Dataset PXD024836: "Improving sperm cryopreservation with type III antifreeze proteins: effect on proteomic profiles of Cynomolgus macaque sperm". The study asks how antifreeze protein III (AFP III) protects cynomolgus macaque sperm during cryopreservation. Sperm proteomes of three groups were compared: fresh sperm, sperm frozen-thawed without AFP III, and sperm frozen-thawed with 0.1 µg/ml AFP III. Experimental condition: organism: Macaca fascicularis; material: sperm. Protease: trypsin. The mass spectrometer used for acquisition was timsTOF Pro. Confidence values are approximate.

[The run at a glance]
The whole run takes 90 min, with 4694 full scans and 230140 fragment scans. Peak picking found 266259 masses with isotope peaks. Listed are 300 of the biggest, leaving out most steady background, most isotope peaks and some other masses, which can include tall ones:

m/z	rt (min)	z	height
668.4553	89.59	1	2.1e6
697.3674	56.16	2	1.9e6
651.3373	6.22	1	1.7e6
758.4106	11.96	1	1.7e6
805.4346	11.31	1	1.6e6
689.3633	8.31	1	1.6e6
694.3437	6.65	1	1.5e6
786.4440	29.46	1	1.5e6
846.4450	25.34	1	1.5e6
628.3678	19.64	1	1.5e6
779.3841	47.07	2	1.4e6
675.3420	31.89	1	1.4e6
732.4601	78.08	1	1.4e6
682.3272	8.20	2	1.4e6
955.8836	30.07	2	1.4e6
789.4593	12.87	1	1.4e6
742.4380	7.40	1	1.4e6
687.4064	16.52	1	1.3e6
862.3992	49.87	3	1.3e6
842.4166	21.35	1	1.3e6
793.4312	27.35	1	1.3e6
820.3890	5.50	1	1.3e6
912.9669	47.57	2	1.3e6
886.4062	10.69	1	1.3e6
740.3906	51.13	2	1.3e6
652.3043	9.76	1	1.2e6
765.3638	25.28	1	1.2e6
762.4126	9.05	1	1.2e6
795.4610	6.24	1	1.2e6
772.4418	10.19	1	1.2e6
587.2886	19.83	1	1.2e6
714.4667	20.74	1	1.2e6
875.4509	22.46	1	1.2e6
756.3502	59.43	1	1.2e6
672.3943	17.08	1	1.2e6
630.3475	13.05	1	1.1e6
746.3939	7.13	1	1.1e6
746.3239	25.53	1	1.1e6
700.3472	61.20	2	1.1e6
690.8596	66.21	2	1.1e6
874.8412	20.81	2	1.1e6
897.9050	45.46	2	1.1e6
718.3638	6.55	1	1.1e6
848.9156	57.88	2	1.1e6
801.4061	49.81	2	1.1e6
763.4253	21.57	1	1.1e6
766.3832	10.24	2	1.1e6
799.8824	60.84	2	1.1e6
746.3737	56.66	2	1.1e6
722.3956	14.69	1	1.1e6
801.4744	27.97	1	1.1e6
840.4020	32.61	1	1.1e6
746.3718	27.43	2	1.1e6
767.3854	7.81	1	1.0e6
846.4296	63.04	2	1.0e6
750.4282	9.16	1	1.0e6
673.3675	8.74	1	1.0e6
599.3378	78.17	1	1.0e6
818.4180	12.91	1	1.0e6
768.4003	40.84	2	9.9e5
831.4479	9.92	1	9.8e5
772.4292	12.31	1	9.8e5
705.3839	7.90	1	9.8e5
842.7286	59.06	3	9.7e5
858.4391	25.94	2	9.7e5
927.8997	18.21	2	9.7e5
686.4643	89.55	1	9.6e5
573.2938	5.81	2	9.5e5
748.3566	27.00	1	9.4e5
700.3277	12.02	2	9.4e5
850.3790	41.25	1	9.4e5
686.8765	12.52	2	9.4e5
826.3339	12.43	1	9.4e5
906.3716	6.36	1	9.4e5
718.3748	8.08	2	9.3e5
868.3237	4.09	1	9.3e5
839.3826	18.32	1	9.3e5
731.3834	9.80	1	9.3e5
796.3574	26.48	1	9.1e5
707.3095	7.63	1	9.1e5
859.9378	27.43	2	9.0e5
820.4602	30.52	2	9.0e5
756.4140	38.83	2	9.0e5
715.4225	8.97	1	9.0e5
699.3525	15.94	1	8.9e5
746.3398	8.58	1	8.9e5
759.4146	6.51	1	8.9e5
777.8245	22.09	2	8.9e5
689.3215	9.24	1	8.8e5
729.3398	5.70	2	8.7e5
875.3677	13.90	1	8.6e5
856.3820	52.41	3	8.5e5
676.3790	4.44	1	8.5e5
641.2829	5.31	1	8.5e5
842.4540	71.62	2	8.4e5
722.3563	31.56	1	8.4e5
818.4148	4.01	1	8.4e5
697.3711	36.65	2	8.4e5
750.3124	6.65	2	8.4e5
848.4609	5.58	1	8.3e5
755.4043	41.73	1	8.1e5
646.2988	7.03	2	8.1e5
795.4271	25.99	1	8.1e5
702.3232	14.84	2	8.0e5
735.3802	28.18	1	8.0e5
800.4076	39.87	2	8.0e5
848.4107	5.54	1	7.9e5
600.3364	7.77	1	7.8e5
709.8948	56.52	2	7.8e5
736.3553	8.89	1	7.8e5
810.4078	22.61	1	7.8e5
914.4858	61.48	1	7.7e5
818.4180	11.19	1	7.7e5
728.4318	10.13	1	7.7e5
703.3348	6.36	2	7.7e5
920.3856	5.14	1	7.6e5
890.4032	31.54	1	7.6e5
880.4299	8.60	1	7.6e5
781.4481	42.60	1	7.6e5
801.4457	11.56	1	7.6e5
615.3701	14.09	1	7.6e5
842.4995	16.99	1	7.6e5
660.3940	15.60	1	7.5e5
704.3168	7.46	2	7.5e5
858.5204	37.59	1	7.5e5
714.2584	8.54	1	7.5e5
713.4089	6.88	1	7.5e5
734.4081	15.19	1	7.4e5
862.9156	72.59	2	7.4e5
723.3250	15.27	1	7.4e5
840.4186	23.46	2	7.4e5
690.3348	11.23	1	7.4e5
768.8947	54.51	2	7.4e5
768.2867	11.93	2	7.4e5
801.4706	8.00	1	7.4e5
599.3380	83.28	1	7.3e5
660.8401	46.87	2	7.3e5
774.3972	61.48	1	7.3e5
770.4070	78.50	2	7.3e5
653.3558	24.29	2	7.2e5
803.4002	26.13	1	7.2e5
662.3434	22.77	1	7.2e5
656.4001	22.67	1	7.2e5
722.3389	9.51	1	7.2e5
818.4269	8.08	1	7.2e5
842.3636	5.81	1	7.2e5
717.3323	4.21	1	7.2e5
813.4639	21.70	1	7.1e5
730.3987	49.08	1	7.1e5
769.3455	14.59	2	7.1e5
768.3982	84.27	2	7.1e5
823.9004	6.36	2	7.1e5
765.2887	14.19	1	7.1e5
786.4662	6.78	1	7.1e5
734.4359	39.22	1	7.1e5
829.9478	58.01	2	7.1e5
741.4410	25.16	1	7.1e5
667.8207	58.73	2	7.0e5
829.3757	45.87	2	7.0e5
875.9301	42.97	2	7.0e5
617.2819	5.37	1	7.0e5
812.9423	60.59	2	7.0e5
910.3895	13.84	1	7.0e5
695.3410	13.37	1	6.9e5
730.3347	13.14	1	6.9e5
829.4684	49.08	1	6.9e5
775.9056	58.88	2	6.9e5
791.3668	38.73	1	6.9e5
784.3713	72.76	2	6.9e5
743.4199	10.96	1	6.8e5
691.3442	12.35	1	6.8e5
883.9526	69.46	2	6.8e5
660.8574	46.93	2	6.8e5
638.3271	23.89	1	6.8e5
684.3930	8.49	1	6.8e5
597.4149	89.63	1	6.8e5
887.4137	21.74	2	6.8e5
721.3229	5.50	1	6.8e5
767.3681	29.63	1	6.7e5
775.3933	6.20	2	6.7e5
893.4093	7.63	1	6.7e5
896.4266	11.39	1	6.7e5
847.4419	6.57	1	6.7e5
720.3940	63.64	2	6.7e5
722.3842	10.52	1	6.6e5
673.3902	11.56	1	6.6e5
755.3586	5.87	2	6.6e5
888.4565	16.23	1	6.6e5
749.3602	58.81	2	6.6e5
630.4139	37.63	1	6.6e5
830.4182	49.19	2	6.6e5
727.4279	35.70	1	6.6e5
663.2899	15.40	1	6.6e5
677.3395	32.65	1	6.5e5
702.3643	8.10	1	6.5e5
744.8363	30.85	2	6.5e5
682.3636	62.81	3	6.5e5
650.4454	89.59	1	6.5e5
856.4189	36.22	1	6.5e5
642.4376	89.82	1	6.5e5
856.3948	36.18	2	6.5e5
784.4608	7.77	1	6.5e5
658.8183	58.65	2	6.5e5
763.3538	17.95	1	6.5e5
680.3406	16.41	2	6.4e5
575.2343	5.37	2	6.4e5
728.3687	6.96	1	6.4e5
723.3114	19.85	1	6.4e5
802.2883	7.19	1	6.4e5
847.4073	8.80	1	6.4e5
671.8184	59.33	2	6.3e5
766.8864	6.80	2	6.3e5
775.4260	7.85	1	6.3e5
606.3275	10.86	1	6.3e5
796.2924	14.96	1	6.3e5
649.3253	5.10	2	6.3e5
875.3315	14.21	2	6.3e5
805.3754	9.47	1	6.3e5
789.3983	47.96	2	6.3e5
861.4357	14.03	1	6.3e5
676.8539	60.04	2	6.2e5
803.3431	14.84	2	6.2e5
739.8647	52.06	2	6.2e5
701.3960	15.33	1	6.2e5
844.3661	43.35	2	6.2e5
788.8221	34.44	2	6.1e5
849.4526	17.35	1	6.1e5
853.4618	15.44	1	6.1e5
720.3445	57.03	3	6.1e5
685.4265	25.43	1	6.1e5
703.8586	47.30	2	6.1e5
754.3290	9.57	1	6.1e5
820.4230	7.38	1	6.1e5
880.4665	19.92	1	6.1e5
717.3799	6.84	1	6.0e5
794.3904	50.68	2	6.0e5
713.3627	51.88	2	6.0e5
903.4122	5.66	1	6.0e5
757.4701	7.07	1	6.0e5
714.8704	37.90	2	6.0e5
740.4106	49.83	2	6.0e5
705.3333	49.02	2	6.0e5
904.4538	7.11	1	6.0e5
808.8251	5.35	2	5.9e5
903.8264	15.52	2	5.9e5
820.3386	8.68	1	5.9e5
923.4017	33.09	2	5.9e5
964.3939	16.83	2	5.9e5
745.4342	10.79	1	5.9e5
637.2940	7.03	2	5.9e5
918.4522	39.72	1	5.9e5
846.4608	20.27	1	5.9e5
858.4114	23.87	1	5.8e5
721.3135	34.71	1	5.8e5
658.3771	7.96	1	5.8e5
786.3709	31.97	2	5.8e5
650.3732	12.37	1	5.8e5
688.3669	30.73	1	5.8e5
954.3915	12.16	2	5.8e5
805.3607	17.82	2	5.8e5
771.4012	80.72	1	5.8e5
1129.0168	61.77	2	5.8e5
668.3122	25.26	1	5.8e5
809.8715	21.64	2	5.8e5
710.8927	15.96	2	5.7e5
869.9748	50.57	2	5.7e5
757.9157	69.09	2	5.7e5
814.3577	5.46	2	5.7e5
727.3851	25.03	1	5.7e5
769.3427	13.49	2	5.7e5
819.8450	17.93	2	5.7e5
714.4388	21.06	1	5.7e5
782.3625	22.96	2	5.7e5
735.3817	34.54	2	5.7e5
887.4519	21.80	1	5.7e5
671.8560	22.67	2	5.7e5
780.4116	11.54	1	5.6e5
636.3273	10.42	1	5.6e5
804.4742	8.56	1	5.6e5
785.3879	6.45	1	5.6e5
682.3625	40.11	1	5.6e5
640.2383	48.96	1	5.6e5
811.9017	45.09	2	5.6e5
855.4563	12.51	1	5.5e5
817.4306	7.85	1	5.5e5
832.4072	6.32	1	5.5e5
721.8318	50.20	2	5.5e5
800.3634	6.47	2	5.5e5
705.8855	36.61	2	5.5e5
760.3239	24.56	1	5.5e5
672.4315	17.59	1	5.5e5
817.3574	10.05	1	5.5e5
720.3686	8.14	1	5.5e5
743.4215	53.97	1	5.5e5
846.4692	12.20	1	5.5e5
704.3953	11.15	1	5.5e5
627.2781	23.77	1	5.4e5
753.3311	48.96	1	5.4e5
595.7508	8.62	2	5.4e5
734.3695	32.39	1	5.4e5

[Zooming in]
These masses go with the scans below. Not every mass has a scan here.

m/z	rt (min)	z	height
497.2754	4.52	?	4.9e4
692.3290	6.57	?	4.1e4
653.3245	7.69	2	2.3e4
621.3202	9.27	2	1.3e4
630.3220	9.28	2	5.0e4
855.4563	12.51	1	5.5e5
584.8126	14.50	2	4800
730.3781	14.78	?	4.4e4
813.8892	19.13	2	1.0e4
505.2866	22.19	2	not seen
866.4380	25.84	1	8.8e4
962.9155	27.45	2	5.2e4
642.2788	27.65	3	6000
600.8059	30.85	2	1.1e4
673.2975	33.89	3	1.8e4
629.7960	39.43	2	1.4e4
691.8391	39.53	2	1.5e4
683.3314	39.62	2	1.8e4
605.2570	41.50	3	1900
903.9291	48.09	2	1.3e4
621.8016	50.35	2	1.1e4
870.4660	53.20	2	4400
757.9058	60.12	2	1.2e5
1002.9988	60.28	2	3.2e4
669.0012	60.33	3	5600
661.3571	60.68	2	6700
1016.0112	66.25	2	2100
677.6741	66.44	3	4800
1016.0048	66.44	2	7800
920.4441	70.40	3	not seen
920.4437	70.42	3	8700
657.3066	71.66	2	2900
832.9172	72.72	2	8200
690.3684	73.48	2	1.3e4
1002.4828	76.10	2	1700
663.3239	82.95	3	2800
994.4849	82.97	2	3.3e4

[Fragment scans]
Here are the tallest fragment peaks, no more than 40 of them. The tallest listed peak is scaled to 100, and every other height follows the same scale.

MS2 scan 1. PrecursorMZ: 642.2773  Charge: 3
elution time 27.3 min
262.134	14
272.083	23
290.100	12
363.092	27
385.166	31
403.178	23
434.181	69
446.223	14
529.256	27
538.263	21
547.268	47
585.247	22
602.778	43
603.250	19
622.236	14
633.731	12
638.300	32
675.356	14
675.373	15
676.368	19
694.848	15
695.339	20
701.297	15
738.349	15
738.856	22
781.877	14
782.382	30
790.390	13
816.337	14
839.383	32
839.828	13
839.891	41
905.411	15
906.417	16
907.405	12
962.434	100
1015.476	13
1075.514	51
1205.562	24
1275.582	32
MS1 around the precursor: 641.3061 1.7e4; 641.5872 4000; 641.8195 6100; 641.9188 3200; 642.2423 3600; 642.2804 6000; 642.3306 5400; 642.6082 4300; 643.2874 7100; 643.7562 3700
Best hit: SC[+57.0215]DSSLAELGDDKLGDDK (prob. 99%)
Matched peaks: y9 962.43, y4 434.18, y10 1075.51, y5 547.27, y11 2+ 602.78, y16 2+ isotope 839.89, y12 2+ 638.30, y16 2+ 839.38, y12 1275.58, y5-H2O 529.26, b3 363.09, internal DSSL 403.18, y14 2+ isotope 738.86, y10 2+ 538.26, y8 isotope 906.42, y13 2+ 694.85, y14 2+ 738.35, y8 905.41, y6 675.37, y2 262.13, y15 2+ 781.88, y7 790.39

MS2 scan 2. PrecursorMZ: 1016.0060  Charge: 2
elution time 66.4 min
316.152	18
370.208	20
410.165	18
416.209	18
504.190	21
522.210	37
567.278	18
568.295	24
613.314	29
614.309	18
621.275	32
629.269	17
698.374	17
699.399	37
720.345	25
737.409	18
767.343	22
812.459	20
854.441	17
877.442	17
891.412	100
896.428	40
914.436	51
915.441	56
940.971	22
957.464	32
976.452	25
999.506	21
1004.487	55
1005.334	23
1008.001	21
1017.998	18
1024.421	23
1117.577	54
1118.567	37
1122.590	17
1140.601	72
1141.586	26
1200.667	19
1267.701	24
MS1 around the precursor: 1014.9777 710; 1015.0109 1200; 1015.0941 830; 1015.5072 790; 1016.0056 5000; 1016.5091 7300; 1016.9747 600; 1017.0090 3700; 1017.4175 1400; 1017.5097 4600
Best hit: VSPETVDSVIIGNVVQSSSN (prob. 90%)
Matched peaks: y9 891.41, b11 1140.60, b9 isotope 915.44, y10 1004.49, y11 1117.58, b9 914.44, b9-H2O 896.43, y5 522.21, y6 621.28, b6 613.31, y7 720.35, internal PETVDS 629.27, b11-H2O 1122.59

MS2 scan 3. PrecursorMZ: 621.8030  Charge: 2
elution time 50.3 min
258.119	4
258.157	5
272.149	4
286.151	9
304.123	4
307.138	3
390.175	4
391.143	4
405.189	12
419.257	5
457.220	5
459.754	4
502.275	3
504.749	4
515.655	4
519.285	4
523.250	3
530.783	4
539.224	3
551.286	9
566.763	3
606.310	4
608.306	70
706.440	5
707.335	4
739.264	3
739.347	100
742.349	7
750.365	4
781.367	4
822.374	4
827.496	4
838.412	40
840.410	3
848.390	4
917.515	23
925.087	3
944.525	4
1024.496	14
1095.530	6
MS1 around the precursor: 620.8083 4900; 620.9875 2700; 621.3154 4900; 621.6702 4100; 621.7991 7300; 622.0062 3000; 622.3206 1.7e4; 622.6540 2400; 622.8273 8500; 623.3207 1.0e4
Best hit: FAWVMGVNYR (prob. 99%)
Matched peaks: y6 739.35, y5 608.31, y7 838.41, y8 1024.50, b3 405.19, internal WV 286.15, y4 551.29, y9 1095.53, internal WV-CO 258.16, internal AW 258.12

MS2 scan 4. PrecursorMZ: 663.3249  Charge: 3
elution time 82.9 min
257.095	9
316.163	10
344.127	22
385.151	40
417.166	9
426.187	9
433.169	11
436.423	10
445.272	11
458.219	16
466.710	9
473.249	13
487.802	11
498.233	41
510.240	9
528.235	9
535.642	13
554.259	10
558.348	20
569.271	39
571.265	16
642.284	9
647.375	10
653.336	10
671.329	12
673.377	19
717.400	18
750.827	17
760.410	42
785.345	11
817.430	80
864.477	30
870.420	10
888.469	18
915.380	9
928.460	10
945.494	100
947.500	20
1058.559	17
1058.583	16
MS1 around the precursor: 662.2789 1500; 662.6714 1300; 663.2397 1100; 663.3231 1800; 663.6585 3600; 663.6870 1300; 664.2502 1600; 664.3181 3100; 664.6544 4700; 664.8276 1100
Best hit: C[+39.9949]IGAIAMTELGAGSDLQGIK (prob. 70%)
Matched peaks: y10 945.49, y8 817.43, y7 760.41, b5 498.23, b4 385.15, b6 569.27, y5 558.35, y6 673.38, y9 888.47, y11 1058.58, y10 2+ 473.25, y4 445.27, internal AMTE 433.17, internal IAM 316.16, y10-NH3 928.46, b2 257.10

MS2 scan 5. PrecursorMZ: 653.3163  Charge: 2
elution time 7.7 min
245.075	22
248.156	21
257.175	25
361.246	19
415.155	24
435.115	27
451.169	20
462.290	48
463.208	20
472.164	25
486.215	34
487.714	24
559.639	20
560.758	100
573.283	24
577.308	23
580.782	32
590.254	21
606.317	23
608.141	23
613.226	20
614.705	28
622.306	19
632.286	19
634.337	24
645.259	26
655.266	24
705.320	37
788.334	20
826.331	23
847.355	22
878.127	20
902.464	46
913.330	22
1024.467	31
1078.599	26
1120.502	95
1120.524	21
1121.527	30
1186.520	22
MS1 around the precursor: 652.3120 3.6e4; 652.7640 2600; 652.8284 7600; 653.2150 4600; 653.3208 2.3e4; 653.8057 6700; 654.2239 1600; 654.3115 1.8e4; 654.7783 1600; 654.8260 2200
Best hit: GKPGEMEDTLTK (prob. 90%)
Matched peaks: y10 2+ 560.76, y4 462.29, b8-H2O 826.33, y5 577.31, y2 248.16, y10 1120.52, y3 361.25

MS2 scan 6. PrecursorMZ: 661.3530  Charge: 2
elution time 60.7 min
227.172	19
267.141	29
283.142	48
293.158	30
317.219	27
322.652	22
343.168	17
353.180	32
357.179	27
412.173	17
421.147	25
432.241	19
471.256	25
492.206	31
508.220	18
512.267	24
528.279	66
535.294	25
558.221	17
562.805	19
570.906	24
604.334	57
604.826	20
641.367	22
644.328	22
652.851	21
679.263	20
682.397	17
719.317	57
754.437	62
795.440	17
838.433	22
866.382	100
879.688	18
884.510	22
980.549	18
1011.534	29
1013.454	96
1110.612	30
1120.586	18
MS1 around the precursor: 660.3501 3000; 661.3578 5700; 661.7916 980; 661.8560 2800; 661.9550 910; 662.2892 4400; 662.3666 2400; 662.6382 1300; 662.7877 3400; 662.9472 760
Best hit: NPVEQLLFAYK (prob. 99%)
Matched peaks: y4 528.28, y6 754.44, y10 2+ 604.33, b3-H2O 293.16, y9 1110.61, y8 1011.53, y5 641.37, p-NH3 2+ 652.85

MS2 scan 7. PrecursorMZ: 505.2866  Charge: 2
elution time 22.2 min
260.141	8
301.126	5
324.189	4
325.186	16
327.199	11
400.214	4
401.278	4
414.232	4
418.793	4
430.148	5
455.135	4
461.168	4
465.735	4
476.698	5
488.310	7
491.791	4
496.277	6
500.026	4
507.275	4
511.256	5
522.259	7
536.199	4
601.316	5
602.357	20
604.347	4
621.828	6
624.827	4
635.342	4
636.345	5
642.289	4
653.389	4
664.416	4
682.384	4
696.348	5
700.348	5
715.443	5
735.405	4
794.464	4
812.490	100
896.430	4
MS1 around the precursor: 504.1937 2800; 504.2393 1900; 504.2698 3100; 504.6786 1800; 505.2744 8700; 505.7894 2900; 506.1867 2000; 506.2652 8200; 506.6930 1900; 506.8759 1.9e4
Best hit: QS[-18.0106]PINIVTR (prob. 90%)
Matched peaks: y7 812.49, y5 602.36, internal PIN 325.19, internal NIV 327.20, b5 522.26, y4 488.31, p-H2O 2+ 496.28, y6 715.44, y7-H2O 794.46, b6 635.34

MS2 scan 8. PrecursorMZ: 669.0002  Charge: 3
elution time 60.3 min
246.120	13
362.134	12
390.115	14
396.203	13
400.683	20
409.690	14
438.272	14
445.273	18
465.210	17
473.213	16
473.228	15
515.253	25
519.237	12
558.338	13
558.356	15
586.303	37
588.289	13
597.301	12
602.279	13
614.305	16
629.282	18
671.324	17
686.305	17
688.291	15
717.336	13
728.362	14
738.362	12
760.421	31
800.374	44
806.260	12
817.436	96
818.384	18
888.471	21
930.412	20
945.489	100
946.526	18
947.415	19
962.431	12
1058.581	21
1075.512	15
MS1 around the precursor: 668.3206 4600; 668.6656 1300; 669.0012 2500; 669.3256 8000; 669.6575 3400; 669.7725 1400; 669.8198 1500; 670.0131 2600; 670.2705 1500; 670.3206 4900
Best hit: C[+57.0215]IGAIAMTELGAGSDLQGIK (prob. 99%)
Matched peaks: y10 945.49, y8 817.44, b8-H2O 800.37, b6 586.30, y7 760.42, y9 888.47, y11 1058.58, b8 818.38, y4 445.27, y5 558.36, b7 717.34, internal MTE 362.13

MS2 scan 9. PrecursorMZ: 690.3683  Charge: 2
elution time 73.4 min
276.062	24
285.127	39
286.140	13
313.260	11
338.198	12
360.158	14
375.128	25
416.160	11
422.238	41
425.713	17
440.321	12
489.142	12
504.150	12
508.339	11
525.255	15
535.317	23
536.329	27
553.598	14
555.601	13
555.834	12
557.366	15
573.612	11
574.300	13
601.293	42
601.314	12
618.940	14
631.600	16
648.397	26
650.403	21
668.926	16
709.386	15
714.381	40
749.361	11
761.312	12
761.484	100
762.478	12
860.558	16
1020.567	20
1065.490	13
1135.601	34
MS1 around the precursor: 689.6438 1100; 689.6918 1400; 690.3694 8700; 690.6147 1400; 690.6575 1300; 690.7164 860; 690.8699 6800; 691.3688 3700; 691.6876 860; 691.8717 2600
Best hit: IMDC[+57.0215]VLLLFQK (prob. 99%)
Matched peaks: y6 761.48, y3 422.24, y9 1135.60, y5 648.40, internal DC[+57.0215]V 375.13, y4 535.32, y8 1020.57, y7 860.56, b3 360.16

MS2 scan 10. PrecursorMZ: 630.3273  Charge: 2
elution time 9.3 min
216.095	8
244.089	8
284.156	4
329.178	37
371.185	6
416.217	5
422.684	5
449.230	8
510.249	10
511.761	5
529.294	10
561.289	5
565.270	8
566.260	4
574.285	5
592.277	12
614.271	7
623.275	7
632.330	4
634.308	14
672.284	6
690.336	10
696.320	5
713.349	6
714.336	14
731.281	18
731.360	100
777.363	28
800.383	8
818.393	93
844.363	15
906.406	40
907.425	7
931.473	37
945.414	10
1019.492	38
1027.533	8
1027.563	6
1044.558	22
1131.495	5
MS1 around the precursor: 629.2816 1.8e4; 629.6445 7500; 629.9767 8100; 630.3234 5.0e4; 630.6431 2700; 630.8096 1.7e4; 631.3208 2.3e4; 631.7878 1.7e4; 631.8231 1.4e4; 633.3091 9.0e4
Best hit: SQLLSPGQTSNK (prob. 99%)
Matched peaks: y7 731.36, y8 818.39, b3 329.18, y9 931.47, y10 1044.56, y6 634.31, y7-NH3 714.34, b5 529.29, b2 216.10, y8-H2O 800.38, y10-NH3 1027.53, y4 449.23, y7-H2O 713.35

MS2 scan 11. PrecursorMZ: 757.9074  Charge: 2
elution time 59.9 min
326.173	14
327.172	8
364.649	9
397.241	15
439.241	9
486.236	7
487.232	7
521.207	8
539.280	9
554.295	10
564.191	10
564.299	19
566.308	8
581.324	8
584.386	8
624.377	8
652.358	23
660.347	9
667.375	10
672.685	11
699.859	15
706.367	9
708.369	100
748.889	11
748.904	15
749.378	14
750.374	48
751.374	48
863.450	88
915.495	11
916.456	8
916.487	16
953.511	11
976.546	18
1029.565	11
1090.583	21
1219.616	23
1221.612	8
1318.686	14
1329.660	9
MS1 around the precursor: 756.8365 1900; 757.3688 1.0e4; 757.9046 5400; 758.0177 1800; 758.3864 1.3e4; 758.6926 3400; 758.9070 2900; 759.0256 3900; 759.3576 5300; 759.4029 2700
Best hit: VPVENILGEVGGGFK (prob. 99%)
Matched peaks: y14 2+ 708.37, y9 863.45, y8 750.37, b6 652.36, y12 1219.62, y11 1090.58, y6 564.30, y10 976.55, p-H2O 2+ 748.90, y14-NH3 2+ 699.86, y13 1318.69, p-NH3 2+ 749.38, b5 539.28, b13 1221.61

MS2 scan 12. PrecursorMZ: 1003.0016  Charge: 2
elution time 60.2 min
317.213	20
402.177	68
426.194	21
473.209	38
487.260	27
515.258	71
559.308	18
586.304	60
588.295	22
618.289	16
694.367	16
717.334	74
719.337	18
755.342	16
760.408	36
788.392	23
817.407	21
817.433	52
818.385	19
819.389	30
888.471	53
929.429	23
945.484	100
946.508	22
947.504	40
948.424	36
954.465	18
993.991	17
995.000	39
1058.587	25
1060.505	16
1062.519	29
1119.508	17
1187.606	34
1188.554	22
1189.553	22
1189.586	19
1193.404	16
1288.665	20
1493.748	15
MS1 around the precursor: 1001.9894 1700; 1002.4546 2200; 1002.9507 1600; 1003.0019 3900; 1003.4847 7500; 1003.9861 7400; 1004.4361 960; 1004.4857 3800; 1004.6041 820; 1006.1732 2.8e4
Same neutral mass as scan 8, at another charge and at about the same time. Recurring here: that scan's b6, b7, b8, y7, y8, y9, y10 and y11.
Best hit: C[+57.0215]IGAIAMTELGAGSDLQGIK (prob. 99%)
Matched peaks: y10 945.48, b7 717.33, b5 515.26, b4 402.18, b6 586.30, y9 888.47, y8 817.43, y7 760.41, y12 1187.61, y11 1058.59, b9-H2O 929.43, b12 isotope 1189.55, b12 1188.55, y3 317.21, y13 1288.67, b8 818.39, p-H2O 2+ 993.99, b10 1060.51

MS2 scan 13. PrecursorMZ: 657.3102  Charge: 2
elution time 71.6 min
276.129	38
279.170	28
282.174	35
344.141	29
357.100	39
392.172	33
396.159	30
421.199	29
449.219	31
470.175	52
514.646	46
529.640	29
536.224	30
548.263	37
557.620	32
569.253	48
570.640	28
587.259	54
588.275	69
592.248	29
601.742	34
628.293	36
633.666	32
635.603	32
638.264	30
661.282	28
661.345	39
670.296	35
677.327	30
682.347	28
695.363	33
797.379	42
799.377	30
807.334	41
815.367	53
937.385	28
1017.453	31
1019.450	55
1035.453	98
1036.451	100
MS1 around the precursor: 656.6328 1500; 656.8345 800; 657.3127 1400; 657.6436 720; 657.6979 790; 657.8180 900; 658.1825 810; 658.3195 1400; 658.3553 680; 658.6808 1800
Best hit: VLDDGSIDYGIF (prob. 75%)
Matched peaks: b10 isotope 1036.45, b10 1035.45, b6 587.26, b8 815.37, b6-H2O 569.25, b8-H2O 797.38, b10-H2O 1017.45, y2 279.17, b7-H2O 682.35

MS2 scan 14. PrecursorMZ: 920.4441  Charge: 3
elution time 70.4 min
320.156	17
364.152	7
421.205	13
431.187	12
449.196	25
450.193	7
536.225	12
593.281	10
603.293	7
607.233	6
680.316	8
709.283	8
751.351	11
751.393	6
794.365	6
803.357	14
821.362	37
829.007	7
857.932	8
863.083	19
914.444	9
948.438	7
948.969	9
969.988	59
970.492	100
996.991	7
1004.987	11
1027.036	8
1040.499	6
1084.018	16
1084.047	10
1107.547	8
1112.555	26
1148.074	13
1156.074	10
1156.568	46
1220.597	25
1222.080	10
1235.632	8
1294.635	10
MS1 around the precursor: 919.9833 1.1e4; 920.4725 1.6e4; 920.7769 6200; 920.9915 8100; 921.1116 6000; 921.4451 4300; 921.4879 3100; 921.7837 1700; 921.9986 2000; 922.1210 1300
Best hit: TAFESGDLPQAASHLQELLASTESTR (prob. 90%)
Matched peaks: y18 2+ isotope 970.49, y18 2+ 969.99, b8 821.36, y21 2+ 1112.56, b4 449.20, y23 2+ 1220.60, y24 3+ 863.08, b3 320.16, b8-H2O 803.36, a4 421.21, b5 536.23, b4-H2O 431.19, b19 2+ 1004.99, y7 751.35, b21 2+ 1084.05, y22 2+ 1156.07, y5 593.28, p-H2O 3+ 914.44, y6 680.32, b18 2+ 948.44, b20 2+ 1040.50

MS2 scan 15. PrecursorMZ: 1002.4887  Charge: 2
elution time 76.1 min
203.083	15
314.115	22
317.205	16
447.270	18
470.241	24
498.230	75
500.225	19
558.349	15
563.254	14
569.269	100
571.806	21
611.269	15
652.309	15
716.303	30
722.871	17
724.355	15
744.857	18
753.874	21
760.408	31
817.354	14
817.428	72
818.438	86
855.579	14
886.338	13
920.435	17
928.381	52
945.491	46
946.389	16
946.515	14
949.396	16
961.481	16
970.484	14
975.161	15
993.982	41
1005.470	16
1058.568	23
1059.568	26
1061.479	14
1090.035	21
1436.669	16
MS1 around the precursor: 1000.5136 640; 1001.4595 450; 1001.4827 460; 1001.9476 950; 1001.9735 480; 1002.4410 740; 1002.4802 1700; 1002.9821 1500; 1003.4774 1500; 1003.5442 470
Best hit: C[+39.9949]IGAIAM[+15.9949]TELGAGSDLQGIK (prob. 40%)
Matched peaks: b6 569.27, b5 498.23, y8 817.43, b9-H2O 928.38, y10 945.49, p-NH3 2+ 993.98, y7 760.41, b7 716.30, y11 isotope 1059.57, a5 470.24, y11 1058.57, b3 314.12, y15 2+ 753.87, y15-H2O 2+ 744.86, b9 946.39, y5 558.35, b7-CH4SO 652.31, b8 817.35, p-CH4SO 2+ 970.48

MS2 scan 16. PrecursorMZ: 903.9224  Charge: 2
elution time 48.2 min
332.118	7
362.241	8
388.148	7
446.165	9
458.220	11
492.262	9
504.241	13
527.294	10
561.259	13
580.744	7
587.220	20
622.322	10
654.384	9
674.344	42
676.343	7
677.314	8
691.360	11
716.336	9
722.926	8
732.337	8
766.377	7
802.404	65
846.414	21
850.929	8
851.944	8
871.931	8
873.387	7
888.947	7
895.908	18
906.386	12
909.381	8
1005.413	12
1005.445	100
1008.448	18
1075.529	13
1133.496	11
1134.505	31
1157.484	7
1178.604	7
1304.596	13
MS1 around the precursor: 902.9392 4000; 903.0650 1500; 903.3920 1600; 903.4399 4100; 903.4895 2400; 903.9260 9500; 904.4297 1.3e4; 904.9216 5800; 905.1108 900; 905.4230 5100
Best hit: none found

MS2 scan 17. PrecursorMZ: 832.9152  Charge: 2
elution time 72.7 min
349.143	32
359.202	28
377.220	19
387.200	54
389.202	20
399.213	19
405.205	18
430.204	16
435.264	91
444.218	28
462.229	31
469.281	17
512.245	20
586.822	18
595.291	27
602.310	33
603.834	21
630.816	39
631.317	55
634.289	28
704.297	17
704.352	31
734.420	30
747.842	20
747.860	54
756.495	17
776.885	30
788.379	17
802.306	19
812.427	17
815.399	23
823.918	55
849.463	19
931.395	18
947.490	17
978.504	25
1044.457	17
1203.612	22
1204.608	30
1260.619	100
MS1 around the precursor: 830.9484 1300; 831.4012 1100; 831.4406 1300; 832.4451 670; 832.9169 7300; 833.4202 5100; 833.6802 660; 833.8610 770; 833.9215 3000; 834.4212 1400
Best hit: IGSFGPQEDWLFLR (prob. 99%)
Matched peaks: y10 1260.62, y3 435.26, y10 2+ isotope 631.32, p-H2O 2+ 823.92, b4-H2O 387.20, y12 2+ 747.86, y10 2+ 630.82, y9 2+ 602.31, b5 462.23, y11 2+ 704.35, y9 isotope 1204.61, y5 734.42, b5-H2O 444.22, y7 978.50, y9 1203.61, y6 849.46, b4 405.21, b9 931.40, internal FGPQ 430.20

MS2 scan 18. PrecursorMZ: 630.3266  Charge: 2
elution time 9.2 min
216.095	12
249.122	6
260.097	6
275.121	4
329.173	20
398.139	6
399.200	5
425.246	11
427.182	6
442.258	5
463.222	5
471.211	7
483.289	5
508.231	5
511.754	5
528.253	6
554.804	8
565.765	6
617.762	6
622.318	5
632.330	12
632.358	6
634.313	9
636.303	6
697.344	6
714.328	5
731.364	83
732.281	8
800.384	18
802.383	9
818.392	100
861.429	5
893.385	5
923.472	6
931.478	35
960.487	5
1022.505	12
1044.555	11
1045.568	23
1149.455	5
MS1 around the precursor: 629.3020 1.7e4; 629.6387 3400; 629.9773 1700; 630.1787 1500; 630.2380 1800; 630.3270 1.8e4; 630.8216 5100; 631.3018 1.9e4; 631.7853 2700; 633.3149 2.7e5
The same precursor as scan 10 and at about the same time. Shared peaks include scan 10's b2, b3, y6, y7, y8, y9 and y10.
Best hit: SQLLSPGQTSNK (prob. 90%)
Matched peaks: y8 818.39, y7 731.36, y9 931.48, b3 329.17, y8-H2O 800.38, b2 216.10, b4-NH3 425.25, y10 1044.56, y6 634.31, y7-NH3 714.33, b4 442.26

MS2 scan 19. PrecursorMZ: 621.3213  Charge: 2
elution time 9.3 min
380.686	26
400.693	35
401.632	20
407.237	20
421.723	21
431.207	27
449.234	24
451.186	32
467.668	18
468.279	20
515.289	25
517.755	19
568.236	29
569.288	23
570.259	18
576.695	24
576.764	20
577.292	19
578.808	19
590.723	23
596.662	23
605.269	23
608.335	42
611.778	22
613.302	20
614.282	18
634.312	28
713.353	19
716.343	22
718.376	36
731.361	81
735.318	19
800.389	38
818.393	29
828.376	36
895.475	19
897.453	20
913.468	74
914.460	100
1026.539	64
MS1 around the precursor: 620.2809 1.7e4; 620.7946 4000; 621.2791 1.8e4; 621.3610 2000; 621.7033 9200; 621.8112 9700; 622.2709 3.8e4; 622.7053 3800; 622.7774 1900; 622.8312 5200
Relative to scan 18, this peptide measures about 18.01 Da lighter. Shared peaks include that scan's y6 and y7. Moved by the same mass: that scan's y8 to 800.39, y9 to 913.47, y10 to 1026.54.
Best hit: SQLLS[-18.0106]PGQTSNK (prob. 90%)
Matched peaks: y7 731.36, y9 913.47, y10 1026.54, b6 608.34, y8 800.39, y8 2+ 400.69, y6 634.31, y4 449.23, y11-NH3 2+ 569.29, y7-H2O 713.35, y9-H2O 895.48, y5 577.29

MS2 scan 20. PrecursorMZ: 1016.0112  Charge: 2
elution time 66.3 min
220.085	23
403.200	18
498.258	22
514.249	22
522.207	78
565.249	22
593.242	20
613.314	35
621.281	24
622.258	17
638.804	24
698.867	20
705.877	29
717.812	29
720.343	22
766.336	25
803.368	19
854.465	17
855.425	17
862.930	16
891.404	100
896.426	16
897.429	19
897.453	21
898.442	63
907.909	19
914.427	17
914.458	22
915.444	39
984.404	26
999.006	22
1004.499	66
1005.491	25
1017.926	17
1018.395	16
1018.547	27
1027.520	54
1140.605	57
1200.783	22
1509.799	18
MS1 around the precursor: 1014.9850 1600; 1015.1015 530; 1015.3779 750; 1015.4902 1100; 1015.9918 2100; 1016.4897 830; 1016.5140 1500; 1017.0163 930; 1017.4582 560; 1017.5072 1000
Same precursor as scan 2 and at about the same time. The peaks in common include that scan's b6, b11, y5, y6, y7, y9 and y10.
Best hit: VSPETVDSVIIGNVVQSSSN (prob. 90%)
Matched peaks: y9 891.40, y5 522.21, y10 1004.50, b11 1140.61, b10 1027.52, b6 613.31, y6 621.28, b5 514.25, y7 720.34, b9 914.46, b15 1509.80, b9-H2O 896.43

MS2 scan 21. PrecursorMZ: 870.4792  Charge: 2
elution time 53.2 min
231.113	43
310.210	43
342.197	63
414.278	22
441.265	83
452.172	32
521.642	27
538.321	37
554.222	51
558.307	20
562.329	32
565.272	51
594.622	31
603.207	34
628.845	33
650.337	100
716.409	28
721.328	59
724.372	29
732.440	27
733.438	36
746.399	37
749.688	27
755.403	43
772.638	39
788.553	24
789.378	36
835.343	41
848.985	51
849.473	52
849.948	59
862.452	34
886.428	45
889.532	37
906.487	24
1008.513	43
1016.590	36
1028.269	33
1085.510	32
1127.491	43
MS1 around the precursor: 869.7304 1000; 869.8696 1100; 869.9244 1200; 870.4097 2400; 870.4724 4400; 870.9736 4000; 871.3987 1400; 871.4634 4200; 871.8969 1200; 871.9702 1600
Best hit: VLVEPDAGAGVAVMKLK[+43.0058] (prob. 25%); VLVEPDAGAGVAVMK[+43.0058]LK (prob. 15%)
Too few site-determining ions to place the modification firmly.
Matched peaks, taking the likeliest candidate: b4 441.27, y15-H2O 2+ 755.40, b5 538.32, y10 1016.59, y4 562.33, y6 732.44, y3-NH3 414.28

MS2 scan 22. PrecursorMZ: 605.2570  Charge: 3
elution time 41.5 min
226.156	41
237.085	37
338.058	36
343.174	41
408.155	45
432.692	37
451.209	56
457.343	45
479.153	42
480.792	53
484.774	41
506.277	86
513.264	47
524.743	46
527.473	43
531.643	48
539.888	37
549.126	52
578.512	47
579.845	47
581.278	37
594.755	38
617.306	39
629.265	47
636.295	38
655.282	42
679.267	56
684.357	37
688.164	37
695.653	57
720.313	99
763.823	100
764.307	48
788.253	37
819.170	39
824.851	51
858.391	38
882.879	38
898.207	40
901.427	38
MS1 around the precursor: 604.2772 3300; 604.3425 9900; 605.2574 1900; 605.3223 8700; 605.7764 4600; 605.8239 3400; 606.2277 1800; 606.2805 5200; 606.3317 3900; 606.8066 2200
Best hit: TWSMMEFEHEPHPR (prob. 50%)
Matched peaks: y12 2+ 763.82, y11 2+ 720.31, y4 506.28, y7 2+ 451.21, y8 2+ 524.74, internal MEF 408.16, y5-H2O 617.31, y7 901.43

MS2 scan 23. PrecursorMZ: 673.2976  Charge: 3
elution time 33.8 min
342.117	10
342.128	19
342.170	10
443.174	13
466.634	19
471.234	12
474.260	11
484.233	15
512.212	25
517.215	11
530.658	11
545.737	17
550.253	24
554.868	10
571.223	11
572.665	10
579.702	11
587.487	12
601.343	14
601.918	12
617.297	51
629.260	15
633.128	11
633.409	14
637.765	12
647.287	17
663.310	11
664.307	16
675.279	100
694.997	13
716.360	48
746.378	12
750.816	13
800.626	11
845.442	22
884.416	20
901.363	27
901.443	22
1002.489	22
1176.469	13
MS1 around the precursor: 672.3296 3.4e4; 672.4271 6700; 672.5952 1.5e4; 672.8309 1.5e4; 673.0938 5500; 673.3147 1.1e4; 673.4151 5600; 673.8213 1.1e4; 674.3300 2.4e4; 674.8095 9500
Best hit: HNPYYPEDTGQVFQVSH (prob. 90%)
Matched peaks: b5 675.28, y5 617.30, y6 716.36, y10-H2O 2+ 550.25, y9 1002.49, y8 901.44, y8-NH3 884.42, internal PED 342.13, a5 647.29, internal PEDT 443.17, y3 342.17

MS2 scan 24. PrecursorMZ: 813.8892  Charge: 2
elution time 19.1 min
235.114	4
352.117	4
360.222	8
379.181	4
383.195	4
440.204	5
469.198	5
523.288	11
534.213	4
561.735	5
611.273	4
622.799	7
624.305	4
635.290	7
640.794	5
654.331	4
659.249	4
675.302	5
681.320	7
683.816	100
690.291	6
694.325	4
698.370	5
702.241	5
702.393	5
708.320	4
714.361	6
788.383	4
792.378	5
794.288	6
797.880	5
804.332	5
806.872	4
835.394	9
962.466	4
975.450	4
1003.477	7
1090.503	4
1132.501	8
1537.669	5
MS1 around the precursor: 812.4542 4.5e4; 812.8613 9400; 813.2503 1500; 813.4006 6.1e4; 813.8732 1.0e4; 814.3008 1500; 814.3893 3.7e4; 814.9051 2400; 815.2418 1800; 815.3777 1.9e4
Best hit: FIPHEGPGPGDYNVK (prob. 90%)
Matched peaks: y13 2+ 683.82, y4 523.29, b8 835.39, y11 1132.50, y3 360.22, b6 681.32, y10 1003.48, y12 2+ 635.29, y7 792.38, y13-NH3 2+ 675.30, b5 624.31, internal PH 235.11

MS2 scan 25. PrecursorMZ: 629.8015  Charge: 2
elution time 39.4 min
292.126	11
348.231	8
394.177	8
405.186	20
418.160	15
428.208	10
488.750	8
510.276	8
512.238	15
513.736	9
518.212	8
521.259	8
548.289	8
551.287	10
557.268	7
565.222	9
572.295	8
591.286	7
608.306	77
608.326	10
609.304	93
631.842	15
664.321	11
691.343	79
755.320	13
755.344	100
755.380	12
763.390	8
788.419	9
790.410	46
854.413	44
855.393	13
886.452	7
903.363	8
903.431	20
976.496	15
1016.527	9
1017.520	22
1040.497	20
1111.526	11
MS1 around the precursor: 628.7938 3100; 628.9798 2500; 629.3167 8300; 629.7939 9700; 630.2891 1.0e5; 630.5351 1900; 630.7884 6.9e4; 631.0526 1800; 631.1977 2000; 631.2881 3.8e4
Relative to scan 3, the neutral mass is about 16.00 Da heavier. Recurring here: that scan's b3, y4 and y5. Shifted by that mass: scan 3's y6 to 755.34, y7 to 854.41, y8 to 1040.50, y9 to 1111.53.
Best hit: FAWVM[+15.9949]GVNYR (prob. 99%)
Matched peaks: y6 755.34, y6-CH4SO 691.34, y5 608.31, y7-CH4SO 790.41, y7 854.41, b3 405.19, y8 1040.50, y8-NH3 2+ 512.24, y8-CH4SO 976.50, y9 1111.53, y4 551.29, y5-NH3 591.29

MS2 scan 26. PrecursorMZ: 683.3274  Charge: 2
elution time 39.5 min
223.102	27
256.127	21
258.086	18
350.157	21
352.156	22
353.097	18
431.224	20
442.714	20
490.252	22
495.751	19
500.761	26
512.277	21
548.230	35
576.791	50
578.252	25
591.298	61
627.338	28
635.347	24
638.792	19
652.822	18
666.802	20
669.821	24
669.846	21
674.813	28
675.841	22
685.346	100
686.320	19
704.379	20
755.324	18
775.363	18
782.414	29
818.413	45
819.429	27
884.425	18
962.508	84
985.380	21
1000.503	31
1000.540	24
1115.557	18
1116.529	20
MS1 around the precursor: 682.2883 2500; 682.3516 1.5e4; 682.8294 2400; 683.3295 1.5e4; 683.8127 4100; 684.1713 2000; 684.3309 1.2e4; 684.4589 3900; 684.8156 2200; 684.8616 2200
Best hit: SYN[-17.0265]VTNLTDDLK (prob. 35%)
Matched peaks: y5 591.30, y7 818.41, b5 548.23, p-NH3 2+ 674.81, y9-H2O 2+ 500.76, y9-H2O 1000.54, y4 490.25, y6 704.38, y10 1115.56, b7 775.36

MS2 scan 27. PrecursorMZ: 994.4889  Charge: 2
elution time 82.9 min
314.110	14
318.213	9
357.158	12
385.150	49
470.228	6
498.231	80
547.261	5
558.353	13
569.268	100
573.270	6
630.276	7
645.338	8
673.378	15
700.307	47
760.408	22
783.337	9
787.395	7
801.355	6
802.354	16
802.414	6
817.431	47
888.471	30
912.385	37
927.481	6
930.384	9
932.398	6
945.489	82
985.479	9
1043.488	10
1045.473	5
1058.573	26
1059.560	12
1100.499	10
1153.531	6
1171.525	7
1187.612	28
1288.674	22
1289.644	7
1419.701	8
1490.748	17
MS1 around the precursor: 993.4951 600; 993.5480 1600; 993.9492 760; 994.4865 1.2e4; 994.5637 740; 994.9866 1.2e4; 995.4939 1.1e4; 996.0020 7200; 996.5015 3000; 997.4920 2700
Against scan 8, this peptide measures about 17.02 Da lighter. Recurring here: scan 8's y5, y7, y8, y9, y10 and y11. Shifted by that mass: that scan's b7 to 700.31, b8 to 801.36.
Best hit: C[+39.9949]IGAIAMTELGAGSDLQGIK (prob. 70%)
Matched peaks: b6 569.27, y10 945.49, b5 498.23, b4 385.15, y8 817.43, b7 700.31, b9-H2O 912.39, y9 888.47, y12 1187.61, y11 1058.57, y7 760.41, y13 1288.67, y15 1490.75, y6 673.38, b3 314.11, y5 558.35, b10 1043.49, b11 1100.50, b8-H2O 783.34, b9 930.38, p-H2O 2+ 985.48, y14 1419.70, b12 1171.53, b8 801.36, b12-H2O 1153.53, y10-H2O 927.48, y16 2+ 802.41

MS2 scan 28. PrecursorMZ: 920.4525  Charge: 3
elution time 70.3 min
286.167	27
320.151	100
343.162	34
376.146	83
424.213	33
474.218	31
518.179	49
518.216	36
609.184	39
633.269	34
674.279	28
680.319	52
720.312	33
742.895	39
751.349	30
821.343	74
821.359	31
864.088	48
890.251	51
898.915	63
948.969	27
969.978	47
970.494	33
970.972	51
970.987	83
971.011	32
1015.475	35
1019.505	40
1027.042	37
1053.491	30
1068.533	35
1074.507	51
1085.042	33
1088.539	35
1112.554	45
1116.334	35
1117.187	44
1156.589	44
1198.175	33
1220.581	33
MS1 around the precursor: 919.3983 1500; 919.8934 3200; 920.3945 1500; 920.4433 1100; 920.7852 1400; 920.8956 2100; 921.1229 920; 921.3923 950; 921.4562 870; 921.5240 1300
The same precursor as scan 14 and at about the same time. The peaks in common include scan 14's b3, b8, y6, y7, y18 2+, y21 2+ and y23 2+.
Best hit: TAFESGDLPQAASHLQELLASTESTR (prob. 60%)
Matched peaks: b3 320.15, y6 680.32, y18 2+ 969.98, y21 2+ 1112.55, y13 2+ 742.90, b5-H2O 518.22, y10-H2O 1088.54, y8-NH3 2+ 424.21, y23 2+ 1220.58, y4-H2O 474.22, b8 821.36, y7 751.35

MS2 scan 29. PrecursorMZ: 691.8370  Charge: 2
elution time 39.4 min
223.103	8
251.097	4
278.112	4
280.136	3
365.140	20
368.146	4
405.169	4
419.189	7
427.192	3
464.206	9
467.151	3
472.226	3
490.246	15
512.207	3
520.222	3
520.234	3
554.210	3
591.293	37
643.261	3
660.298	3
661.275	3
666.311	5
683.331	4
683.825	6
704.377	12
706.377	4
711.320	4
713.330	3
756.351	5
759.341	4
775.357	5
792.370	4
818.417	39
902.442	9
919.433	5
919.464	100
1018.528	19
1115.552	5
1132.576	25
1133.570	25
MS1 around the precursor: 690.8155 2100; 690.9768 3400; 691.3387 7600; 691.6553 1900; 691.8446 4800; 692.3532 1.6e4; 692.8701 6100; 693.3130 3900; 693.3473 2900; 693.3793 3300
Best hit: SYNVTNLTDDLK (prob. 99%)
Matched peaks: y8 919.46, y7 818.42, y5 591.29, y10 isotope 1133.57, y10 1132.58, b3 365.14, y9 1018.53, y4 490.25, y6 704.38, b4 464.21, y8-NH3 902.44, a2 223.10, y10-NH3 1115.55, b7-NH3 775.36, b7 792.37, b2 251.10, p-NH3 2+ 683.33, internal YN 278.11, b6-H2O 661.28

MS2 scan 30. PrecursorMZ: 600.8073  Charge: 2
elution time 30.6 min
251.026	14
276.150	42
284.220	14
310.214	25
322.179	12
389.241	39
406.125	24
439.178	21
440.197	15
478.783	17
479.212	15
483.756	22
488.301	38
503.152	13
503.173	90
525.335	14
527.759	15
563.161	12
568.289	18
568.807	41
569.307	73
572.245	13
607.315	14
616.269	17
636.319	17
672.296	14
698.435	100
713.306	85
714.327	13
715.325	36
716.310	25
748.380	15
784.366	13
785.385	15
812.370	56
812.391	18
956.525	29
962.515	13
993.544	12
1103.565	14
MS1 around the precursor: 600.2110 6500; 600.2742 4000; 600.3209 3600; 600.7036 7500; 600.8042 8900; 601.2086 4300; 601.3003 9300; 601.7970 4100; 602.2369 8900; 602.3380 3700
Best hit: PM[+15.9949]EEPLVIEK (prob. 99%)
Matched peaks: y6 698.44, b4 503.17, b6 713.31, y2 276.15, p-CH4SO 2+ 568.81, y3 389.24, y4 488.30, y8 956.53, internal M[+15.9949]EE 406.13, b4-CH4SO 439.18, b7 812.39, b7-CH4SO 748.38, y9 1103.57

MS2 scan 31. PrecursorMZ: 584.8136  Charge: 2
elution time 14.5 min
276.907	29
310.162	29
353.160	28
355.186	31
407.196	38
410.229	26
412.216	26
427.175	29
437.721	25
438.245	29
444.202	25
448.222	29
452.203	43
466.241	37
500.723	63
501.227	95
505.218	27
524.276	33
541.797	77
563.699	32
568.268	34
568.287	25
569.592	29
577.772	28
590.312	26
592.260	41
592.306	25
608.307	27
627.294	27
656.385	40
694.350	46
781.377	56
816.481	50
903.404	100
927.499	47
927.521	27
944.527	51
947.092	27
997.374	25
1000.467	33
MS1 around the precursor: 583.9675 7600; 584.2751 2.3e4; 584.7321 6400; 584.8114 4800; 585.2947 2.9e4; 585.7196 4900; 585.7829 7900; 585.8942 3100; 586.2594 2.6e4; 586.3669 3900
Best hit: SHQLLDSLQK (prob. 99%)
Matched peaks: b7 781.38, y8 944.53, y7 816.48, b6 694.35, b4 466.24, b4-H2O 448.22, a4 438.25, b3 353.16, y8-NH3 927.52, y5 590.31

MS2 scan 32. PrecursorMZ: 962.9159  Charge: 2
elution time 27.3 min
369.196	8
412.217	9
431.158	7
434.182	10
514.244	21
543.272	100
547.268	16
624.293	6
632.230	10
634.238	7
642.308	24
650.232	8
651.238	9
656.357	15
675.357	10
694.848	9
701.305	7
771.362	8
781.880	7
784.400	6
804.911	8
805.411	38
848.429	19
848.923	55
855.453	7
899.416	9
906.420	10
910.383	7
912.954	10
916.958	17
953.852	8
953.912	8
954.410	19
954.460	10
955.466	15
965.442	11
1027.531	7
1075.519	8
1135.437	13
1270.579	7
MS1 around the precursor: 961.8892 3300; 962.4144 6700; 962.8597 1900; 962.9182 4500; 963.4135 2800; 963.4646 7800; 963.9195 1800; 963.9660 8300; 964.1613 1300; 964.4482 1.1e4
The same neutral mass as scan 1, in a different charge state and at about the same time. Shared peaks include that scan's y4, y5, y6, y10, y13 2+ and y15 2+.
Best hit: SC[+57.0215]DSSLAELGDDKLGDDK (prob. 90%)
Matched peaks: p-NH3 2+ 954.41, y5 547.27, b11 1135.44, b6-H2O 632.23, y4 434.18, y6 675.36, y13 2+ 694.85, y10 1075.52, b6 650.23, p-H2O 2+ 953.91, y15 2+ 781.88, y17-H2O 2+ 910.38
Probably co-isolated: TESPVQQEATAQIPDSPK [z=2] - b5 514.24, y5 543.27, b6 642.31, y6 656.36, y8 855.45, y10 1027.53, b12 1270.58

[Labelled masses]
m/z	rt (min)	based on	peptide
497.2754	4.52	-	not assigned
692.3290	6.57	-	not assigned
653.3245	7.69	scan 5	GKPGEMEDTLTK
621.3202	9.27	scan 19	SQLLS[-18.0106]PGQTSNK
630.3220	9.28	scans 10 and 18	SQLLSPGQTSNK
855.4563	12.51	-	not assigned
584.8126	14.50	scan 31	SHQLLDSLQK
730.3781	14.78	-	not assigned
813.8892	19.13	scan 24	FIPHEGPGPGDYNVK
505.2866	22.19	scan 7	QS[-18.0106]PINIVTR
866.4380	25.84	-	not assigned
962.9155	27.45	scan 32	SC[+57.0215]DSSLAELGDDKLGDDK
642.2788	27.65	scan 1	SC[+57.0215]DSSLAELGDDKLGDDK
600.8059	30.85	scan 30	PM[+15.9949]EEPLVIEK
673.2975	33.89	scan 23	HNPYYPEDTGQVFQVSH
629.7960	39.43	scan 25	FAWVM[+15.9949]GVNYR
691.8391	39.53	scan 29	SYNVTNLTDDLK
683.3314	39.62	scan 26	SYN[-17.0265]VTNLTDDLK (only a guess)
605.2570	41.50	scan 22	TWSMMEFEHEPHPR (uncertain)
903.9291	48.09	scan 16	not assigned
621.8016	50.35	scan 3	FAWVMGVNYR
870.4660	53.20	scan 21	VLVEPDAGAGVAVMKLK[+43.0058] (only a guess)
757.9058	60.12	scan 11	VPVENILGEVGGGFK
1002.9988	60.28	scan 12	C[+57.0215]IGAIAMTELGAGSDLQGIK
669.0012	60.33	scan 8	C[+57.0215]IGAIAMTELGAGSDLQGIK
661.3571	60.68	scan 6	NPVEQLLFAYK
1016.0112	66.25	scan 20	VSPETVDSVIIGNVVQSSSN
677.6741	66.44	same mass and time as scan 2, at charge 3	VSPETVDSVIIGNVVQSSSN
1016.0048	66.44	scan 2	VSPETVDSVIIGNVVQSSSN
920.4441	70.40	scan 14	TAFESGDLPQAASHLQELLASTESTR
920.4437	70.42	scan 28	TAFESGDLPQAASHLQELLASTESTR (uncertain)
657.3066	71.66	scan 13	VLDDGSIDYGIF (uncertain)
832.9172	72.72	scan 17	IGSFGPQEDWLFLR
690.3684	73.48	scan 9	IMDC[+57.0215]VLLLFQK
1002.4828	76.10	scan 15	C[+39.9949]IGAIAM[+15.9949]TELGAGSDLQGIK (only a guess)
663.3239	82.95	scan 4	C[+39.9949]IGAIAMTELGAGSDLQGIK (uncertain)
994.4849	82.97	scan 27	C[+39.9949]IGAIAMTELGAGSDLQGIK (uncertain)